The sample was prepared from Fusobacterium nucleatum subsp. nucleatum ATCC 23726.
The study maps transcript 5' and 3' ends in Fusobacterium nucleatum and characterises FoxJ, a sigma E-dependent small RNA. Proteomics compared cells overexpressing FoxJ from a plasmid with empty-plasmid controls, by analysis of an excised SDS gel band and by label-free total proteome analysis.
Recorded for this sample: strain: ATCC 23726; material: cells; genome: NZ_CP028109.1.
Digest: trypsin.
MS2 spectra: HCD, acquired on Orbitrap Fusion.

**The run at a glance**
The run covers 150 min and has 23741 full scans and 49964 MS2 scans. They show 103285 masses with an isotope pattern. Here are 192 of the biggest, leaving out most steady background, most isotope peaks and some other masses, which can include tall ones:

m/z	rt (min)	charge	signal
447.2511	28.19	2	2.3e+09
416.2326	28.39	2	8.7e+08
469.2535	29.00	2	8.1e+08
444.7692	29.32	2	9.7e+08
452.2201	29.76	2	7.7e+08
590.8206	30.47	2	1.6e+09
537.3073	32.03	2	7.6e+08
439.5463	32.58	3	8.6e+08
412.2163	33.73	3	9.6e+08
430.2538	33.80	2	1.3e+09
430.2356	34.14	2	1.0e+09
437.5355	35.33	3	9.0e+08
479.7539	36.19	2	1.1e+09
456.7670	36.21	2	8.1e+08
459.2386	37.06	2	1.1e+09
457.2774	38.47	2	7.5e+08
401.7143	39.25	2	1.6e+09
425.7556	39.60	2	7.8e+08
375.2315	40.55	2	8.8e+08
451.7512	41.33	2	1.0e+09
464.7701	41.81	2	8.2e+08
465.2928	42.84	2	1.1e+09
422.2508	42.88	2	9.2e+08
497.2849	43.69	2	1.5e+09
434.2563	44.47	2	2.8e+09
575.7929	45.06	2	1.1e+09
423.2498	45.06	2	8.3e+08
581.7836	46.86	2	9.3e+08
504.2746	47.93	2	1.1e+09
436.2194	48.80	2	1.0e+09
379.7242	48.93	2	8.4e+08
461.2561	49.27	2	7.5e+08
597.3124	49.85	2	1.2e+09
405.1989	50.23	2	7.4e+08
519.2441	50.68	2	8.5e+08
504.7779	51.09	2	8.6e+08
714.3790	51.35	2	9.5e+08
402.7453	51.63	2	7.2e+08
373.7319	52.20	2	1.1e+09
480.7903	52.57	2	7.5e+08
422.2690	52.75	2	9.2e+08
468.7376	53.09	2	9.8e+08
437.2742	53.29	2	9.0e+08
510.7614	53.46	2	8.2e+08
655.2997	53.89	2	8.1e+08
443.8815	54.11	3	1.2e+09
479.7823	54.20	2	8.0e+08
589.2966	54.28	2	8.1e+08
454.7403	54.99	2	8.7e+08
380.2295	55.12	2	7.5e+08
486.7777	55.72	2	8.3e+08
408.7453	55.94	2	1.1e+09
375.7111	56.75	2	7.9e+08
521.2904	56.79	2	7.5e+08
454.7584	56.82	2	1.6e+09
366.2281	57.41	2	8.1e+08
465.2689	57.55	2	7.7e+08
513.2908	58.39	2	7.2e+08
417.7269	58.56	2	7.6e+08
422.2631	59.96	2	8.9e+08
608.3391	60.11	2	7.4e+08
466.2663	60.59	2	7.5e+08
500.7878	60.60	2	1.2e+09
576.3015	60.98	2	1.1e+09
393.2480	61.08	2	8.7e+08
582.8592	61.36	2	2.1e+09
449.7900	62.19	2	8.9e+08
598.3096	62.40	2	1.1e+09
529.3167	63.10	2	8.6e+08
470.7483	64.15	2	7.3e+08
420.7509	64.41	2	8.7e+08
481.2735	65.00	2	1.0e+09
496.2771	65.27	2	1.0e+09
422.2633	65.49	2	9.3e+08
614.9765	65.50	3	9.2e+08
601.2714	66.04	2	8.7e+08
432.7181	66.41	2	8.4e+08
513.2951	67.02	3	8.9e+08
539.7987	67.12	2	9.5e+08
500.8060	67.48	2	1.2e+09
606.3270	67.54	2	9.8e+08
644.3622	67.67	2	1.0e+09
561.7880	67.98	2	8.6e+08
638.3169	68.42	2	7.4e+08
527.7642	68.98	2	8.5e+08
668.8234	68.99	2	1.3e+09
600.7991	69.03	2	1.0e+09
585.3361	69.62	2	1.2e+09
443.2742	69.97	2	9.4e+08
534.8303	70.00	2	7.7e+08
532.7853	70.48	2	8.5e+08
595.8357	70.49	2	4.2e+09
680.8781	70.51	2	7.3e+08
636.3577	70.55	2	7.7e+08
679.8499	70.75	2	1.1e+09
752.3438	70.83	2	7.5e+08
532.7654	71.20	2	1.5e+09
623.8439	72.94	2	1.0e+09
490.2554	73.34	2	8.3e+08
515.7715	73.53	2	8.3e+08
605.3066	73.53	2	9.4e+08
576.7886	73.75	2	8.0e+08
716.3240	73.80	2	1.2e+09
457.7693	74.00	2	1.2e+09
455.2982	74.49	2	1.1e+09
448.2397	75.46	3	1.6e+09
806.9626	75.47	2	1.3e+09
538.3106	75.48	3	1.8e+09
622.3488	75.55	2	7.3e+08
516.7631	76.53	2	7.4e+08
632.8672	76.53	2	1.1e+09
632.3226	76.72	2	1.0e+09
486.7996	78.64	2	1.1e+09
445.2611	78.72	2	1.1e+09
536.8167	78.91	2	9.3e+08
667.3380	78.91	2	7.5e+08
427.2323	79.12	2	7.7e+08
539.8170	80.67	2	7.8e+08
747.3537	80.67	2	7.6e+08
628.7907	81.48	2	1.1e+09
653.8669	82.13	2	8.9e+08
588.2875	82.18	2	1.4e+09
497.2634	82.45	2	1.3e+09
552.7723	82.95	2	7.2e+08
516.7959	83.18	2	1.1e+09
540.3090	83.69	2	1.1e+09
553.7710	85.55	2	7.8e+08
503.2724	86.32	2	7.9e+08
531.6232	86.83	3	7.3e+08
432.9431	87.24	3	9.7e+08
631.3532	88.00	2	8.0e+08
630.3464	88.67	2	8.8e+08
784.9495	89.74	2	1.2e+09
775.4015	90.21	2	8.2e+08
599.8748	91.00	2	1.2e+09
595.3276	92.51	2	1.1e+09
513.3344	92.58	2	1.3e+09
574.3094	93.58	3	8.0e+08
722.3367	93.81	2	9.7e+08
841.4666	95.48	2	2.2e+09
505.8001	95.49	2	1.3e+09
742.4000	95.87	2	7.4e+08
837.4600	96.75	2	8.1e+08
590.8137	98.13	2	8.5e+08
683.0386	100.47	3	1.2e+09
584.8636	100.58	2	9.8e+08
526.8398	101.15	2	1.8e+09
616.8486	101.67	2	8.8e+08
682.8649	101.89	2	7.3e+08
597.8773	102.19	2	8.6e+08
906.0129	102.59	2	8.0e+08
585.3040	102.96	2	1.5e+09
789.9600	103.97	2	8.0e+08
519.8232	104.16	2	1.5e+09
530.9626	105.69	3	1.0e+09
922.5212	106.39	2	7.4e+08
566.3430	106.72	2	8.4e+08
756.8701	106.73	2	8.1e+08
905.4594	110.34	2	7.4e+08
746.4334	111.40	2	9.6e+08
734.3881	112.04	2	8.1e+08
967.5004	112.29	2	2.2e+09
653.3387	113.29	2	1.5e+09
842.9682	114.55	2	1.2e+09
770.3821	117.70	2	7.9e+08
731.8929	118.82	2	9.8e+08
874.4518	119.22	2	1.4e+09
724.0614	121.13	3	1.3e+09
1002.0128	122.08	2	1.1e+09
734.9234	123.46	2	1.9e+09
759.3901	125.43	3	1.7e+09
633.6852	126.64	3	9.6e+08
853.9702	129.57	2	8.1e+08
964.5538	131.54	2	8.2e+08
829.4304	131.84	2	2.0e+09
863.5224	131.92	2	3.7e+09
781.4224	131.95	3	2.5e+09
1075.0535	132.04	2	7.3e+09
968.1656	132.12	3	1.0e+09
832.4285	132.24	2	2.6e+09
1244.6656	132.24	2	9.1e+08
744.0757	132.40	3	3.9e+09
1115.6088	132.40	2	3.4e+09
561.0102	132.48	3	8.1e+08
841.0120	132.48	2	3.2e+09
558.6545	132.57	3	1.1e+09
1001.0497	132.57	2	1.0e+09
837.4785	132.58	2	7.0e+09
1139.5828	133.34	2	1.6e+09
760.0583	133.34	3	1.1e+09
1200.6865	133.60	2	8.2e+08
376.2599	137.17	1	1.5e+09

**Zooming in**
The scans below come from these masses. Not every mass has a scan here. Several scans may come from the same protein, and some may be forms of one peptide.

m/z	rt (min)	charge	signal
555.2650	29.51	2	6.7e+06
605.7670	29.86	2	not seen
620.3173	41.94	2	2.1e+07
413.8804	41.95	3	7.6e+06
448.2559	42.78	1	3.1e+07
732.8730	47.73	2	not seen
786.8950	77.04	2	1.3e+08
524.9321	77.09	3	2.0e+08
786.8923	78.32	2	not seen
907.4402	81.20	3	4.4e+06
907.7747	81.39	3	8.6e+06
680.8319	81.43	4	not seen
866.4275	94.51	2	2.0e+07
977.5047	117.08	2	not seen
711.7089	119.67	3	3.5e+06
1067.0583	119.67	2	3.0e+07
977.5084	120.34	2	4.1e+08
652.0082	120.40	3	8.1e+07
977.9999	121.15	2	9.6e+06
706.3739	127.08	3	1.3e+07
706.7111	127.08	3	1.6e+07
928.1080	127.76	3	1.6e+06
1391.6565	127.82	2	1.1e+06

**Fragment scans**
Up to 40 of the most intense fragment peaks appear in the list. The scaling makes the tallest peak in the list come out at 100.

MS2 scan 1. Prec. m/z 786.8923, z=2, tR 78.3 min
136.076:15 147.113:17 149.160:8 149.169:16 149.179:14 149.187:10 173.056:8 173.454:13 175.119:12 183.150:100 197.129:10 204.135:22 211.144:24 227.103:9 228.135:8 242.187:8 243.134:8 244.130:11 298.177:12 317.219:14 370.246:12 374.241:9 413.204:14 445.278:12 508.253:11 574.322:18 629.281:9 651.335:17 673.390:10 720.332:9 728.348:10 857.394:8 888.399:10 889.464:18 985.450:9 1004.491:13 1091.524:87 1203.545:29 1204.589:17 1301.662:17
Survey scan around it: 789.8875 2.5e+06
Assignments: 175.119 y1+ +R | 508.253 y4+ +FGE | 720.332 y6+ +PD | 1203.545 y10+ | 242.187 b2+ +LK | 370.246 b3+ +Q
Peptide matches: {"LKQPEWAPDFGER": "good, 90%"}
Source protein: glutamate formimidoyltransferase (ftcD, D5RBK0)

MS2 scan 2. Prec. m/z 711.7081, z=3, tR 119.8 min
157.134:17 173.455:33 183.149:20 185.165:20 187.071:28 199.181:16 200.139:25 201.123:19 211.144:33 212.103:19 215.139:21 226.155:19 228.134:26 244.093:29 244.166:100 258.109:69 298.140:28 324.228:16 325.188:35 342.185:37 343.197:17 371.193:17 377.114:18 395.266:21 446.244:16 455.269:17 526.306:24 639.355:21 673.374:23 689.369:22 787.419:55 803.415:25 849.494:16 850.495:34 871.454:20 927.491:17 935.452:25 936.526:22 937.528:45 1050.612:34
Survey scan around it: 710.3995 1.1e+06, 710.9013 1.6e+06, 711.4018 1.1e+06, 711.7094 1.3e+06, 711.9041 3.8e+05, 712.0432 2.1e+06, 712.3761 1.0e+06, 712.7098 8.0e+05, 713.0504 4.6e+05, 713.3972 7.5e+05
Assignments: 244.166 y2+ +PK | 935.452 y8+ | 342.185 b3+ +MPL | 455.269 b4+ +I | 526.306 b5+ +A | 673.374 b6+ +F | 787.419 b7+ +N | 226.155 y2-H2O+ | 871.454 y8-CH4SO+ | 324.228 internal-PLI | 377.114 internal-NM[Oxidation]D | 395.266 internal-PLIA | 446.244 internal-IAFN
Peptide matches: {"MPLIAFNINLATTNM[Oxidation]DIPK": "good, 90%"}
Source protein: glutamate formimidoyltransferase (ftcD, D5RBK0)
Probable co-eluting peptide: EGAIISPIFMLTK, 2+, precursor 710.40. Ions: 187.071 b2+ | 258.109 b3+ | 371.193 b4+ | 639.355 y5+ | 849.494 y7+ | 936.526 y8+

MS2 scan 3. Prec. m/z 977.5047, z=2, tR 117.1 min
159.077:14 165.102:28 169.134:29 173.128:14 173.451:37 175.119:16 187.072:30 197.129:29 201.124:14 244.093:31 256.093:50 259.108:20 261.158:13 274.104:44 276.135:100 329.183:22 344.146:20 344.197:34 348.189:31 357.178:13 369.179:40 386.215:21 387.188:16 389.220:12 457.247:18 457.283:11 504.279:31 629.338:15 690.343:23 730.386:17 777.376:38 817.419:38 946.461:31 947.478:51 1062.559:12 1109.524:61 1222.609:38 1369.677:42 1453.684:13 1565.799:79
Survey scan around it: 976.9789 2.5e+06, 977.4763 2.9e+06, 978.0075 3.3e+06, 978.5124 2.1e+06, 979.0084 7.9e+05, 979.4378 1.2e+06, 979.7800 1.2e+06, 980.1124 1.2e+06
Assignments: 175.119 y1+ +R | 386.215 y3+ +PN | 629.338 y6+ +ATA | 730.386 y7+ +T | 817.419 y8+ +S | 946.461 y9+ +E | 1109.524 y10+ +Y | 1222.609 y11+ +L | 1369.677 y12+ +F | 1565.799 y14+ +PV | 276.135 b2+ +FQ | 389.220 b3+ +L | 259.108 b2-NH3+ | 169.134 internal-PV-CO | 197.129 internal-PV | 344.197 internal-PVF | 457.283 internal-LPVF
Peptide matches: {"FQLPVFLYESTATAPNR": "firm, 99%"}
Source protein: glutamate formimidoyltransferase (ftcD, D5RBK0)
Probable co-eluting peptide: DASILDDLYGLSGEGVSNK, 2+, precursor 976.98. Ions: 187.072 b2+ | 261.158 y2+ | 274.104 b3+ | 348.189 y3+ | 387.188 b4+ | 504.279 y5+ | 690.343 y7+ | 777.376 y8+ | 947.478 y10+ | 1453.684 y14+

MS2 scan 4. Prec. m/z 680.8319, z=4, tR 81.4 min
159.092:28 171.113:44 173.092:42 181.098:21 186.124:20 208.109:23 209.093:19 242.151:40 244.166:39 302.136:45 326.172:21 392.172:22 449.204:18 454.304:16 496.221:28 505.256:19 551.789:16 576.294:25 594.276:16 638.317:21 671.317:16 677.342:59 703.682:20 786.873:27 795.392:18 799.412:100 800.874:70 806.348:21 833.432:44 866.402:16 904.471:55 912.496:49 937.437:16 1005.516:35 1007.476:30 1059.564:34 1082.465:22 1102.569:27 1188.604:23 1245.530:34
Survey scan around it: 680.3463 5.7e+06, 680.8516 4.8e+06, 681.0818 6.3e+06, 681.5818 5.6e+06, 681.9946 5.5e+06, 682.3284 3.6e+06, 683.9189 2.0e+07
Assignments: 392.172 y3+ +GC[Carbamidomethyl]R | 505.256 y4+ +I | 576.294 y5+ +A | 677.342 y6+ +T | 833.432 y8+ +GV | 904.471 y9+ +A | 1005.516 y10+ +T | 1102.569 y11+ +P | 551.789 y11++ | 703.682 y20+++ | 208.109 b2-H2O+ | 209.093 b2-NH3+ | 806.348 b7-H2O+ | 800.874 b14-H2O++ | 171.113 internal-IG | 173.092 internal-TA | 242.151 internal-AIG | 159.092 Imm-W
Peptide matches: {"QPEWAPDFGERAPHPTAGVTAIGC[Carbamidomethyl]R": "good, 90%"}
Source protein: glutamate formimidoyltransferase (ftcD, D5RBK0)

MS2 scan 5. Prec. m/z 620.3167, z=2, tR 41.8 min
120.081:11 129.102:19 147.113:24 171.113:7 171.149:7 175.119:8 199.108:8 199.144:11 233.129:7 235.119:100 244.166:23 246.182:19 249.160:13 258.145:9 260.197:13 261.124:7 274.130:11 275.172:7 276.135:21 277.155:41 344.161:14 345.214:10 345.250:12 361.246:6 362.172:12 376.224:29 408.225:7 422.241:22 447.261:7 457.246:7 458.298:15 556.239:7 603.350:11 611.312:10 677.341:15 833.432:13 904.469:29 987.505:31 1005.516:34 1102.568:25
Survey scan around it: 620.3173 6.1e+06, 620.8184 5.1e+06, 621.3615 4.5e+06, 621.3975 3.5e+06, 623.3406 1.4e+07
Compared with scan 4, the neutral mass is about 1480.68 Da lighter. Shared peaks include scan 4's y6+, y8+, y9+, y10+ and y11+.
Assignments: 175.119 y1+ +R | 677.341 y6+ | 833.432 y8+ +GV | 904.469 y9+ +A | 1005.516 y10+ +T | 1102.568 y11+ +P | 235.119 b2+ +HP | 987.505 y10-H2O+ | 611.312 p-H2O++ | 258.145 internal-GVT
Peptide matches: {"HPTAGVTAIGC[Carbamidomethyl]R": "firm, 99%"}
Source protein: glutamate formimidoyltransferase (ftcD, D5RBK0)

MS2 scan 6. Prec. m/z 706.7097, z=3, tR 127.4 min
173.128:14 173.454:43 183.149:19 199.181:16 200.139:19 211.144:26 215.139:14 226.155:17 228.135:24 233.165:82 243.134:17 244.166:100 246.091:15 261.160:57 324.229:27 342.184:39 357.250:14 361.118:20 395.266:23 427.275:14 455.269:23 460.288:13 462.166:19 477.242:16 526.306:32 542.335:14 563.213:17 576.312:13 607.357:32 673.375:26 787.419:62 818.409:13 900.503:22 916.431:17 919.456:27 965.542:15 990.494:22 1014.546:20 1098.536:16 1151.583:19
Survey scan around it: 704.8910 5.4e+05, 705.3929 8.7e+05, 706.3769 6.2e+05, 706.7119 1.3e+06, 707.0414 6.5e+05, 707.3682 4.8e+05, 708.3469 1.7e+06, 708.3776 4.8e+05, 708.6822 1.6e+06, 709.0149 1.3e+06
Assignments: 244.166 y2+ +PK | 357.250 y3+ +I | 818.409 y7+ | 919.456 y8+ +T | 990.494 y9+ +A | 342.184 b3+ +MPL | 455.269 b4+ +I | 526.306 b5+ +A | 673.375 b6+ +F | 787.419 b7+ +N | 900.503 b8+ +I | 1014.546 b9+ +N | 226.155 y2-H2O+ | 427.275 a4+ | 324.229 internal-PLI | 361.118 internal-NMD | 395.266 internal-PLIA | 462.166 internal-TNMD | 542.335 internal-PLIAF
Peptide matches: {"MPLIAFNINLATTNMDIPK at M+1": "good, 90%"}
Source protein: glutamate formimidoyltransferase (ftcD, D5RBK0)

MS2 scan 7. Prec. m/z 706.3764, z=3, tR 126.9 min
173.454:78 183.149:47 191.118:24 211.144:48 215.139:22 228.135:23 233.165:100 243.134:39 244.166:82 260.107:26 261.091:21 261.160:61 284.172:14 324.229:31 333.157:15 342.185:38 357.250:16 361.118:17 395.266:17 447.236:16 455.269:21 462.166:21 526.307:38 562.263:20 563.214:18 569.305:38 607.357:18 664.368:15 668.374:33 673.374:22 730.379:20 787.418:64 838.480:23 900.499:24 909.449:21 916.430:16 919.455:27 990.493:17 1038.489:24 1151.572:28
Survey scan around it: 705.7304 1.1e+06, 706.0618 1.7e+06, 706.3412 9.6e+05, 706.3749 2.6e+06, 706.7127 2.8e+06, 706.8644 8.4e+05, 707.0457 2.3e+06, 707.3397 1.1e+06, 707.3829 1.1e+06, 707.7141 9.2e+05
Relative to scan 2, this peptide measures about 16.00 Da lighter. The peaks in common include scan 2's b3+, b4+, b5+, b6+, b7+ and y2+. Shifted by that mass: that scan's y8+ to 919.455.
Assignments: 244.166 y2+ +PK | 357.250 y3+ +I | 919.455 y8+ | 990.493 y9+ +A | 342.185 b3+ +MPL | 455.269 b4+ +I | 526.307 b5+ +A | 673.374 b6+ +F | 787.418 b7+ +N | 900.499 b8+ +I | 324.229 internal-PLI | 333.157 internal-AFN | 361.118 internal-NMD | 395.266 internal-PLIA | 462.166 internal-TNMD
Peptide matches: {"MPLIAFNINLATTNMDIPK": "firm, 99%"}
Source protein: glutamate formimidoyltransferase (ftcD, D5RBK0)

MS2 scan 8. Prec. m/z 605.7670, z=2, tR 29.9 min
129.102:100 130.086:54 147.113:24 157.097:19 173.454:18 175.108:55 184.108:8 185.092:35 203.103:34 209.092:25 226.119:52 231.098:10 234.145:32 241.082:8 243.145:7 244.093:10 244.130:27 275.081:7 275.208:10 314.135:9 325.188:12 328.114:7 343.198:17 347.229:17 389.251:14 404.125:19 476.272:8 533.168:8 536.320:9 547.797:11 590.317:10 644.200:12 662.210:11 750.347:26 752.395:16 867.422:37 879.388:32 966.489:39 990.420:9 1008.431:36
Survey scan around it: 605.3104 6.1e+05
Assignments: 147.113 y1+ +K | 234.145 y2+ +S | 347.229 y3+ +I | 476.272 y4+ +E | 590.317 y5+ +N | 750.347 y6+ +C[Carbamidomethyl] | 879.388 y7+ +E | 1008.431 y8+ +E | 203.103 b2+ +TT | 129.102 y1-H2O+ | 130.086 y1-NH3+ | 990.420 y8-H2O+ | 185.092 b2-H2O+ | 314.135 b3-H2O+ | 175.108 a2+ | 231.098 internal-TE | 244.093 internal-NE | 275.081 internal-C[Carbamidomethyl]N | 404.125 internal-EC[Carbamidomethyl]N | 533.168 internal-EEC[Carbamidomethyl]N
Peptide matches: {"TTEEC[Carbamidomethyl]NEISK": "firm, 99%"}
Source protein: glutamate formimidoyltransferase (ftcD, D5RBK0)

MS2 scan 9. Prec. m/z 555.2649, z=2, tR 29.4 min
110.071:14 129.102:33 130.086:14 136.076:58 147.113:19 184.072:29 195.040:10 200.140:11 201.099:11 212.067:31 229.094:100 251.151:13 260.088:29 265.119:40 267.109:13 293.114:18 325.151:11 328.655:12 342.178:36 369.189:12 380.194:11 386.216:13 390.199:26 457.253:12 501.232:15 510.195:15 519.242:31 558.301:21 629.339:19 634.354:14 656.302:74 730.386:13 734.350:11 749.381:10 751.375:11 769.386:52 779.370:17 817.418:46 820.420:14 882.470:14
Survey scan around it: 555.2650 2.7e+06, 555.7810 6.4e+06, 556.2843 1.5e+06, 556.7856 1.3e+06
Relative to scan 3, the neutral mass is about 844.48 Da lighter. Shared peaks include that scan's y3+, y6+, y7+ and y8+.
Assignments: 386.216 y3+ +PNR | 457.253 y4+ +A | 558.301 y5+ +T | 629.339 y6+ +A | 730.386 y7+ +T | 817.418 y8+ +S | 293.114 b2+ +YE | 369.189 y3-NH3+ | 265.119 a2+ | 136.076 Imm-Y
Peptide matches: {"YESTATAPNR": "firm, 99%"}
Source protein: glutamate formimidoyltransferase (ftcD, D5RBK0)

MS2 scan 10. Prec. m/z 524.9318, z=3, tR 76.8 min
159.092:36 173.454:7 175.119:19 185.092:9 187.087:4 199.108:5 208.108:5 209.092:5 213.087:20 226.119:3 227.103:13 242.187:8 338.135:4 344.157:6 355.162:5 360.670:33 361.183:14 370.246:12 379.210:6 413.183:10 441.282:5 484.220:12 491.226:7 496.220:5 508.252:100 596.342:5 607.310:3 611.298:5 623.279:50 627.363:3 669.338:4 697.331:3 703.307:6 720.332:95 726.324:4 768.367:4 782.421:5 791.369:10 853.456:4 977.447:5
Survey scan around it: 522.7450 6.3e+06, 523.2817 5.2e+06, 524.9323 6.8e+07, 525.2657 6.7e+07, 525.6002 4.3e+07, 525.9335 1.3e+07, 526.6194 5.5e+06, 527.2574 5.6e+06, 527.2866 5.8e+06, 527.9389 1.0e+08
The same neutral mass as scan 1, at another charge, but 2 min earlier. The peaks in common include scan 1's b2+, b3+, y1+, y4+ and y6+.
Assignments: 175.119 y1+ +R | 361.183 y3+ +GE | 508.252 y4+ +F | 623.279 y5+ +D | 720.332 y6+ +P | 360.670 y6++ | 791.369 y7+ +A | 977.447 y8+ +W | 242.187 b2+ +LK | 370.246 b3+ +Q | 596.342 b5+ +PE | 782.421 b6+ +W | 853.456 b7+ +A | 344.157 y3-NH3+ | 491.226 y4-NH3+ | 703.307 y6-NH3+ | 185.092 internal-PD-CO | 199.108 internal-PE-CO | 209.092 internal-PE-H2O | 213.087 internal-PD | 226.119 internal-QP | 227.103 internal-PE | 355.162 internal-QPE | 413.183 internal-PEW | 484.220 internal-PEWA | 159.092 Imm-W
Peptide matches: {"LKQPEWAPDFGER": "firm, 99%"}
Source protein: glutamate formimidoyltransferase (ftcD, D5RBK0)
Probable co-eluting peptide: KVSYEIQDTMFGR, 3+, precursor 525.26. Ions: 379.210 y3+ | 607.310 b5+ | 611.298 y5+ | 726.324 y6+

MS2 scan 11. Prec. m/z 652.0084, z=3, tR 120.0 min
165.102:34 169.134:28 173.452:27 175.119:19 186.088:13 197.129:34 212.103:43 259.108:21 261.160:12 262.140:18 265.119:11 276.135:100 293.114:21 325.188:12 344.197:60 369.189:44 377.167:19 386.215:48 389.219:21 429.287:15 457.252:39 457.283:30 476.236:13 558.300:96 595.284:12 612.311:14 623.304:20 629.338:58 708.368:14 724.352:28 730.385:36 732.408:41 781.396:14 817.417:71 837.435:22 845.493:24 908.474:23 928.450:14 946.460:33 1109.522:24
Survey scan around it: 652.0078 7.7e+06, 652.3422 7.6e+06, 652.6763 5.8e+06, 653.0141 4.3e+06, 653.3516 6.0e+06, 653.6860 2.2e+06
Same neutral mass as scan 3, at another charge, but 3 min later. Shared peaks include that scan's b3+, y1+, y3+, y6+, y7+, y8+, y9+ and y10+.
Assignments: 175.119 y1+ +R | 386.215 y3+ +PN | 457.252 y4+ +A | 558.300 y5+ +T | 629.338 y6+ +A | 730.385 y7+ +T | 817.417 y8+ +S | 946.460 y9+ +E | 1109.522 y10+ +Y | 276.135 b2+ +FQ | 389.219 b3+ +L | 732.408 b6+ +PVF | 845.493 b7+ +L | 369.189 y3-NH3+ | 612.311 y6-NH3+ | 928.450 y9-H2O+ | 259.108 b2-NH3+ | 169.134 internal-PV-CO | 197.129 internal-PV | 212.103 internal-PN | 261.160 internal-FL | 265.119 internal-YE-CO | 293.114 internal-YE | 344.197 internal-PVF | 457.283 internal-LPVF
Peptide matches: {"FQLPVFLYESTATAPNR": "firm, 99%"}
Source protein: glutamate formimidoyltransferase (ftcD, D5RBK0)

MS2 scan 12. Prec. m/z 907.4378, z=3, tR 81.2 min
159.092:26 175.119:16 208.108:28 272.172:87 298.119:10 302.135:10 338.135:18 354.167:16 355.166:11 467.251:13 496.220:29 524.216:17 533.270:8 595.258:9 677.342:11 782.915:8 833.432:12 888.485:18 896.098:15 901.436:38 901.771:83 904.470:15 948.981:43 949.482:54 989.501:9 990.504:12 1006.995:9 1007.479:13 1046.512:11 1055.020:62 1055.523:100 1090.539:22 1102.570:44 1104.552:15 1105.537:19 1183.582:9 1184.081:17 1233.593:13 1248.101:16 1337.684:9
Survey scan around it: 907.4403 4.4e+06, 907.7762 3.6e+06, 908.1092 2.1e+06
The same neutral mass as scan 4, in a different charge state and at about the same time. Recurring here: scan 4's y6+, y8+, y9+ and y11+.
Assignments: 175.119 y1+ +R | 677.342 y6+ | 833.432 y8+ +GV | 904.470 y9+ +A | 1102.570 y11+ +PT | 948.981 y18++ | 1055.020 y20++ +PD | 1090.539 y21++ +A | 1183.582 y22++ +W | 1248.101 y23++ +E | 355.166 b3+ +QPE | 1046.512 y20-NH3++ | 208.108 b2-H2O+ | 338.135 b3-NH3+ | 524.216 b4-NH3+ | 595.258 b5-NH3+ | 901.436 p-H2O+++ | 901.771 p-NH3+++ | 159.092 Imm-W | 949.482 y18++ M+1 | 1055.523 y20++ M+1 | 1184.081 y22++ M+1
Peptide matches: {"QPEWAPDFGERAPHPTAGVTAIGC[Carbamidomethyl]R": "good, 90%"}
Source protein: glutamate formimidoyltransferase (ftcD, D5RBK0)

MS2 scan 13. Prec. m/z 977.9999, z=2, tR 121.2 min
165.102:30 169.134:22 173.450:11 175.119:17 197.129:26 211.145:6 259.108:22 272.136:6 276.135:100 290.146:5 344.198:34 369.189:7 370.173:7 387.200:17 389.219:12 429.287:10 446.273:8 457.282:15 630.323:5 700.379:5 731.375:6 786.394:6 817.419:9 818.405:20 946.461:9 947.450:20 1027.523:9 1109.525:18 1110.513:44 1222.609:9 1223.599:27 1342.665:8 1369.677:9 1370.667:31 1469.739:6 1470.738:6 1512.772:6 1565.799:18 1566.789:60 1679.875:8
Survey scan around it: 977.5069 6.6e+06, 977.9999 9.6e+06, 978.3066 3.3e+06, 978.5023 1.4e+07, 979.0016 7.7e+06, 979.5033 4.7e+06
Compared with scan 11, the neutral mass is about 0.98 Da heavier. The peaks in common include scan 11's b2+, b3+ and y1+. Shifted by that mass: scan 11's y3+ to 387.200, y6+ to 630.323, y7+ to 731.375, y8+ to 818.405, y9+ to 947.450.
Assignments: 175.119 y1+ +R | 290.146 y2+ +N[Deamidated] | 387.200 y3+ +P | 630.323 y6+ +ATA | 731.375 y7+ +T | 818.405 y8+ +S | 947.450 y9+ +E | 1110.513 y10+ +Y | 1223.599 y11+ +L | 1370.667 y12+ +F | 1469.739 y13+ +V | 1566.789 y14+ +P | 1679.875 y15+ +L | 276.135 b2+ +FQ | 389.219 b3+ +L | 272.136 y2-H2O+ | 369.189 y3-H2O+ | 370.173 y3-NH3+ | 259.108 b2-NH3+ | 169.134 internal-PV-CO | 197.129 internal-PV | 211.145 internal-LP | 344.198 internal-PVF | 457.282 internal-LPVF | 1470.738 y13+ M+1
Peptide matches: {"FQLPVFLYESTATAPN[Deamidated]R": "firm, 98%"}
Source protein: glutamate formimidoyltransferase (ftcD, D5RBK0)

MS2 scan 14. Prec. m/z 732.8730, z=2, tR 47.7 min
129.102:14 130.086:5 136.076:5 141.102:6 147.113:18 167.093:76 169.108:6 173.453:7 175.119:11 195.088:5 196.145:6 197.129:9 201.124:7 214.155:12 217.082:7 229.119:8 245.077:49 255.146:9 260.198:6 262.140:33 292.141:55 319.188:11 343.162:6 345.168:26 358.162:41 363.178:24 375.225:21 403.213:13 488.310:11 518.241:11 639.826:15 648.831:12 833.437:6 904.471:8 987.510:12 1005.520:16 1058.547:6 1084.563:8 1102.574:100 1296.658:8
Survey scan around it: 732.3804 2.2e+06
Compared with scan 5, this peptide measures about 225.11 Da heavier. Shared peaks include scan 5's y1+, y8+, y9+, y10+ and y11+.
Assignments: 175.119 y1+ +R | 833.437 y8+ | 904.471 y9+ +A | 1005.520 y10+ +T | 1102.574 y11+ +P | 1296.658 y12+ +H[Carbamidomethyl] | 648.831 y12++ | 363.178 b3+ +APH[Carbamidomethyl] | 345.168 b7++ | 987.510 y10-H2O+ | 1084.563 y11-H2O+ | 639.826 y12-H2O++ | 141.102 a2+
Peptide matches: {"APH[Carbamidomethyl]PTAGVTAIGC[Carbamidomethyl]R": "good, 90%"}
Source protein: glutamate formimidoyltransferase (ftcD, D5RBK0)

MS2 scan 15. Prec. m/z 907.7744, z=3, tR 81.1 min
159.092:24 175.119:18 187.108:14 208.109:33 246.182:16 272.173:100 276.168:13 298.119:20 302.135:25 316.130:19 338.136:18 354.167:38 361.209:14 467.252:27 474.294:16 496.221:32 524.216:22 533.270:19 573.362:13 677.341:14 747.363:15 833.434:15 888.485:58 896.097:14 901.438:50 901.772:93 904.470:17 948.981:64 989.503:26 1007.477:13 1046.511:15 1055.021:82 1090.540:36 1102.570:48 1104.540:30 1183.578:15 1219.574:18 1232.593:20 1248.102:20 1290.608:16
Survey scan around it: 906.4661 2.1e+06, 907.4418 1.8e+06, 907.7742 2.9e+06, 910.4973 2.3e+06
Assignments: 175.119 y1+ +R | 677.341 y6+ | 833.434 y8+ +GV | 904.470 y9+ +A | 1102.570 y11+ +PT | 948.981 y18++ | 1055.021 y20++ +PD | 1090.540 y21++ +A | 1183.578 y22++ +W | 1248.102 y23++ +E | 1046.511 y20-NH3++ | 208.109 b2-H2O+ | 338.136 b3-NH3+ | 524.216 b4-NH3+ | 901.438 p-H2O+++ | 901.772 p-NH3+++ | 298.119 internal-EW-H2O | 316.130 internal-EW | 159.092 Imm-W
Peptide matches: {"QPEWAPDFGERAPHPTAGVTAIGC[Carbamidomethyl]R at M+1": "good, 90%"}
Source protein: glutamate formimidoyltransferase (ftcD, D5RBK0)

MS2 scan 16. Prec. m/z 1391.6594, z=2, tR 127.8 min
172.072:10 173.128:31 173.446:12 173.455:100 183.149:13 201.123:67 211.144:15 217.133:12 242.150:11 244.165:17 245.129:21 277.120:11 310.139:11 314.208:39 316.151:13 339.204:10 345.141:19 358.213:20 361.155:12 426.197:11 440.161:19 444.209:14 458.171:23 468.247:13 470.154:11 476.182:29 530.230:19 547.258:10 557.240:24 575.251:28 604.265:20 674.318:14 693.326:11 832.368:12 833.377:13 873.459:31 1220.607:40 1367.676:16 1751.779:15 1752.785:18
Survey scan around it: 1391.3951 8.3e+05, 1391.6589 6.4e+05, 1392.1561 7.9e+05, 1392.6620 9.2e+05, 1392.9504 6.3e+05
Assignments: 693.326 y6+ | 1751.779 y15+ | 361.155 b4+ | 476.182 b5+ +D | 575.251 b6+ +V | 674.318 b7+ +V | 458.171 b5-H2O+ | 557.240 b6-H2O+ | 547.258 a6+ | 1752.785 y15+ M+1
Peptide matches: {"MGATDVVPFLPIQEMTTEECNEISK": "good, 90%"}
Source protein: glutamate formimidoyltransferase (ftcD, D5RBK0)

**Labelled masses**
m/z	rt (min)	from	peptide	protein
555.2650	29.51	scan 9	YESTATAPNR	ftcD
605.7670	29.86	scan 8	TTEEC[Carbamidomethyl]NEISK	ftcD
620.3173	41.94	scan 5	HPTAGVTAIGC[Carbamidomethyl]R	ftcD
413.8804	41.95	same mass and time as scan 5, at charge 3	HPTAGVTAIGC[Carbamidomethyl]R	ftcD
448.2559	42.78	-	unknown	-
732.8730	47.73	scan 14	APH[Carbamidomethyl]PTAGVTAIGC[Carbamidomethyl]R	ftcD
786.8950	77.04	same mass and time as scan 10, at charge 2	LKQPEWAPDFGER	ftcD
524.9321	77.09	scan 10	LKQPEWAPDFGER	ftcD
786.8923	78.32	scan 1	LKQPEWAPDFGER	ftcD
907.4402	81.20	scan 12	QPEWAPDFGERAPHPTAGVTAIGC[Carbamidomethyl]R	ftcD
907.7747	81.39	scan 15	QPEWAPDFGERAPHPTAGVTAIGC[Carbamidomethyl]R at M+1	ftcD
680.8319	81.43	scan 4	QPEWAPDFGERAPHPTAGVTAIGC[Carbamidomethyl]R	ftcD
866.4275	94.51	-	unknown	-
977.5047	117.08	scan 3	FQLPVFLYESTATAPNR	ftcD
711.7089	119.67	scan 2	MPLIAFNINLATTNM[Oxidation]DIPK	ftcD
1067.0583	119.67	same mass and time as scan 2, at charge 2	MPLIAFNINLATTNM[Oxidation]DIPK	ftcD
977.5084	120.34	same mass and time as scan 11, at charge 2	FQLPVFLYESTATAPNR	ftcD
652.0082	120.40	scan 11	FQLPVFLYESTATAPNR	ftcD
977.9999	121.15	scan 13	FQLPVFLYESTATAPN[Deamidated]R	ftcD
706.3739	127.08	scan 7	MPLIAFNINLATTNMDIPK	ftcD
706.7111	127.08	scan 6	MPLIAFNINLATTNMDIPK at M+1	ftcD
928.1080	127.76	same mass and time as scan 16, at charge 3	MGATDVVPFLPIQEMTTEECNEISK	ftcD
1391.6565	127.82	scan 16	MGATDVVPFLPIQEMTTEECNEISK	ftcD

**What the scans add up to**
- Scans 1, 2, 3, 4, 5, 6, 7, 8, 9, 10, 11, 12, 13, 14, 15 and 16: 9 peptides of glutamate formimidoyltransferase (ftcD, D5RBK0). These scans cover residues 85-109, 119-135 and 153-198 of its 321 residues.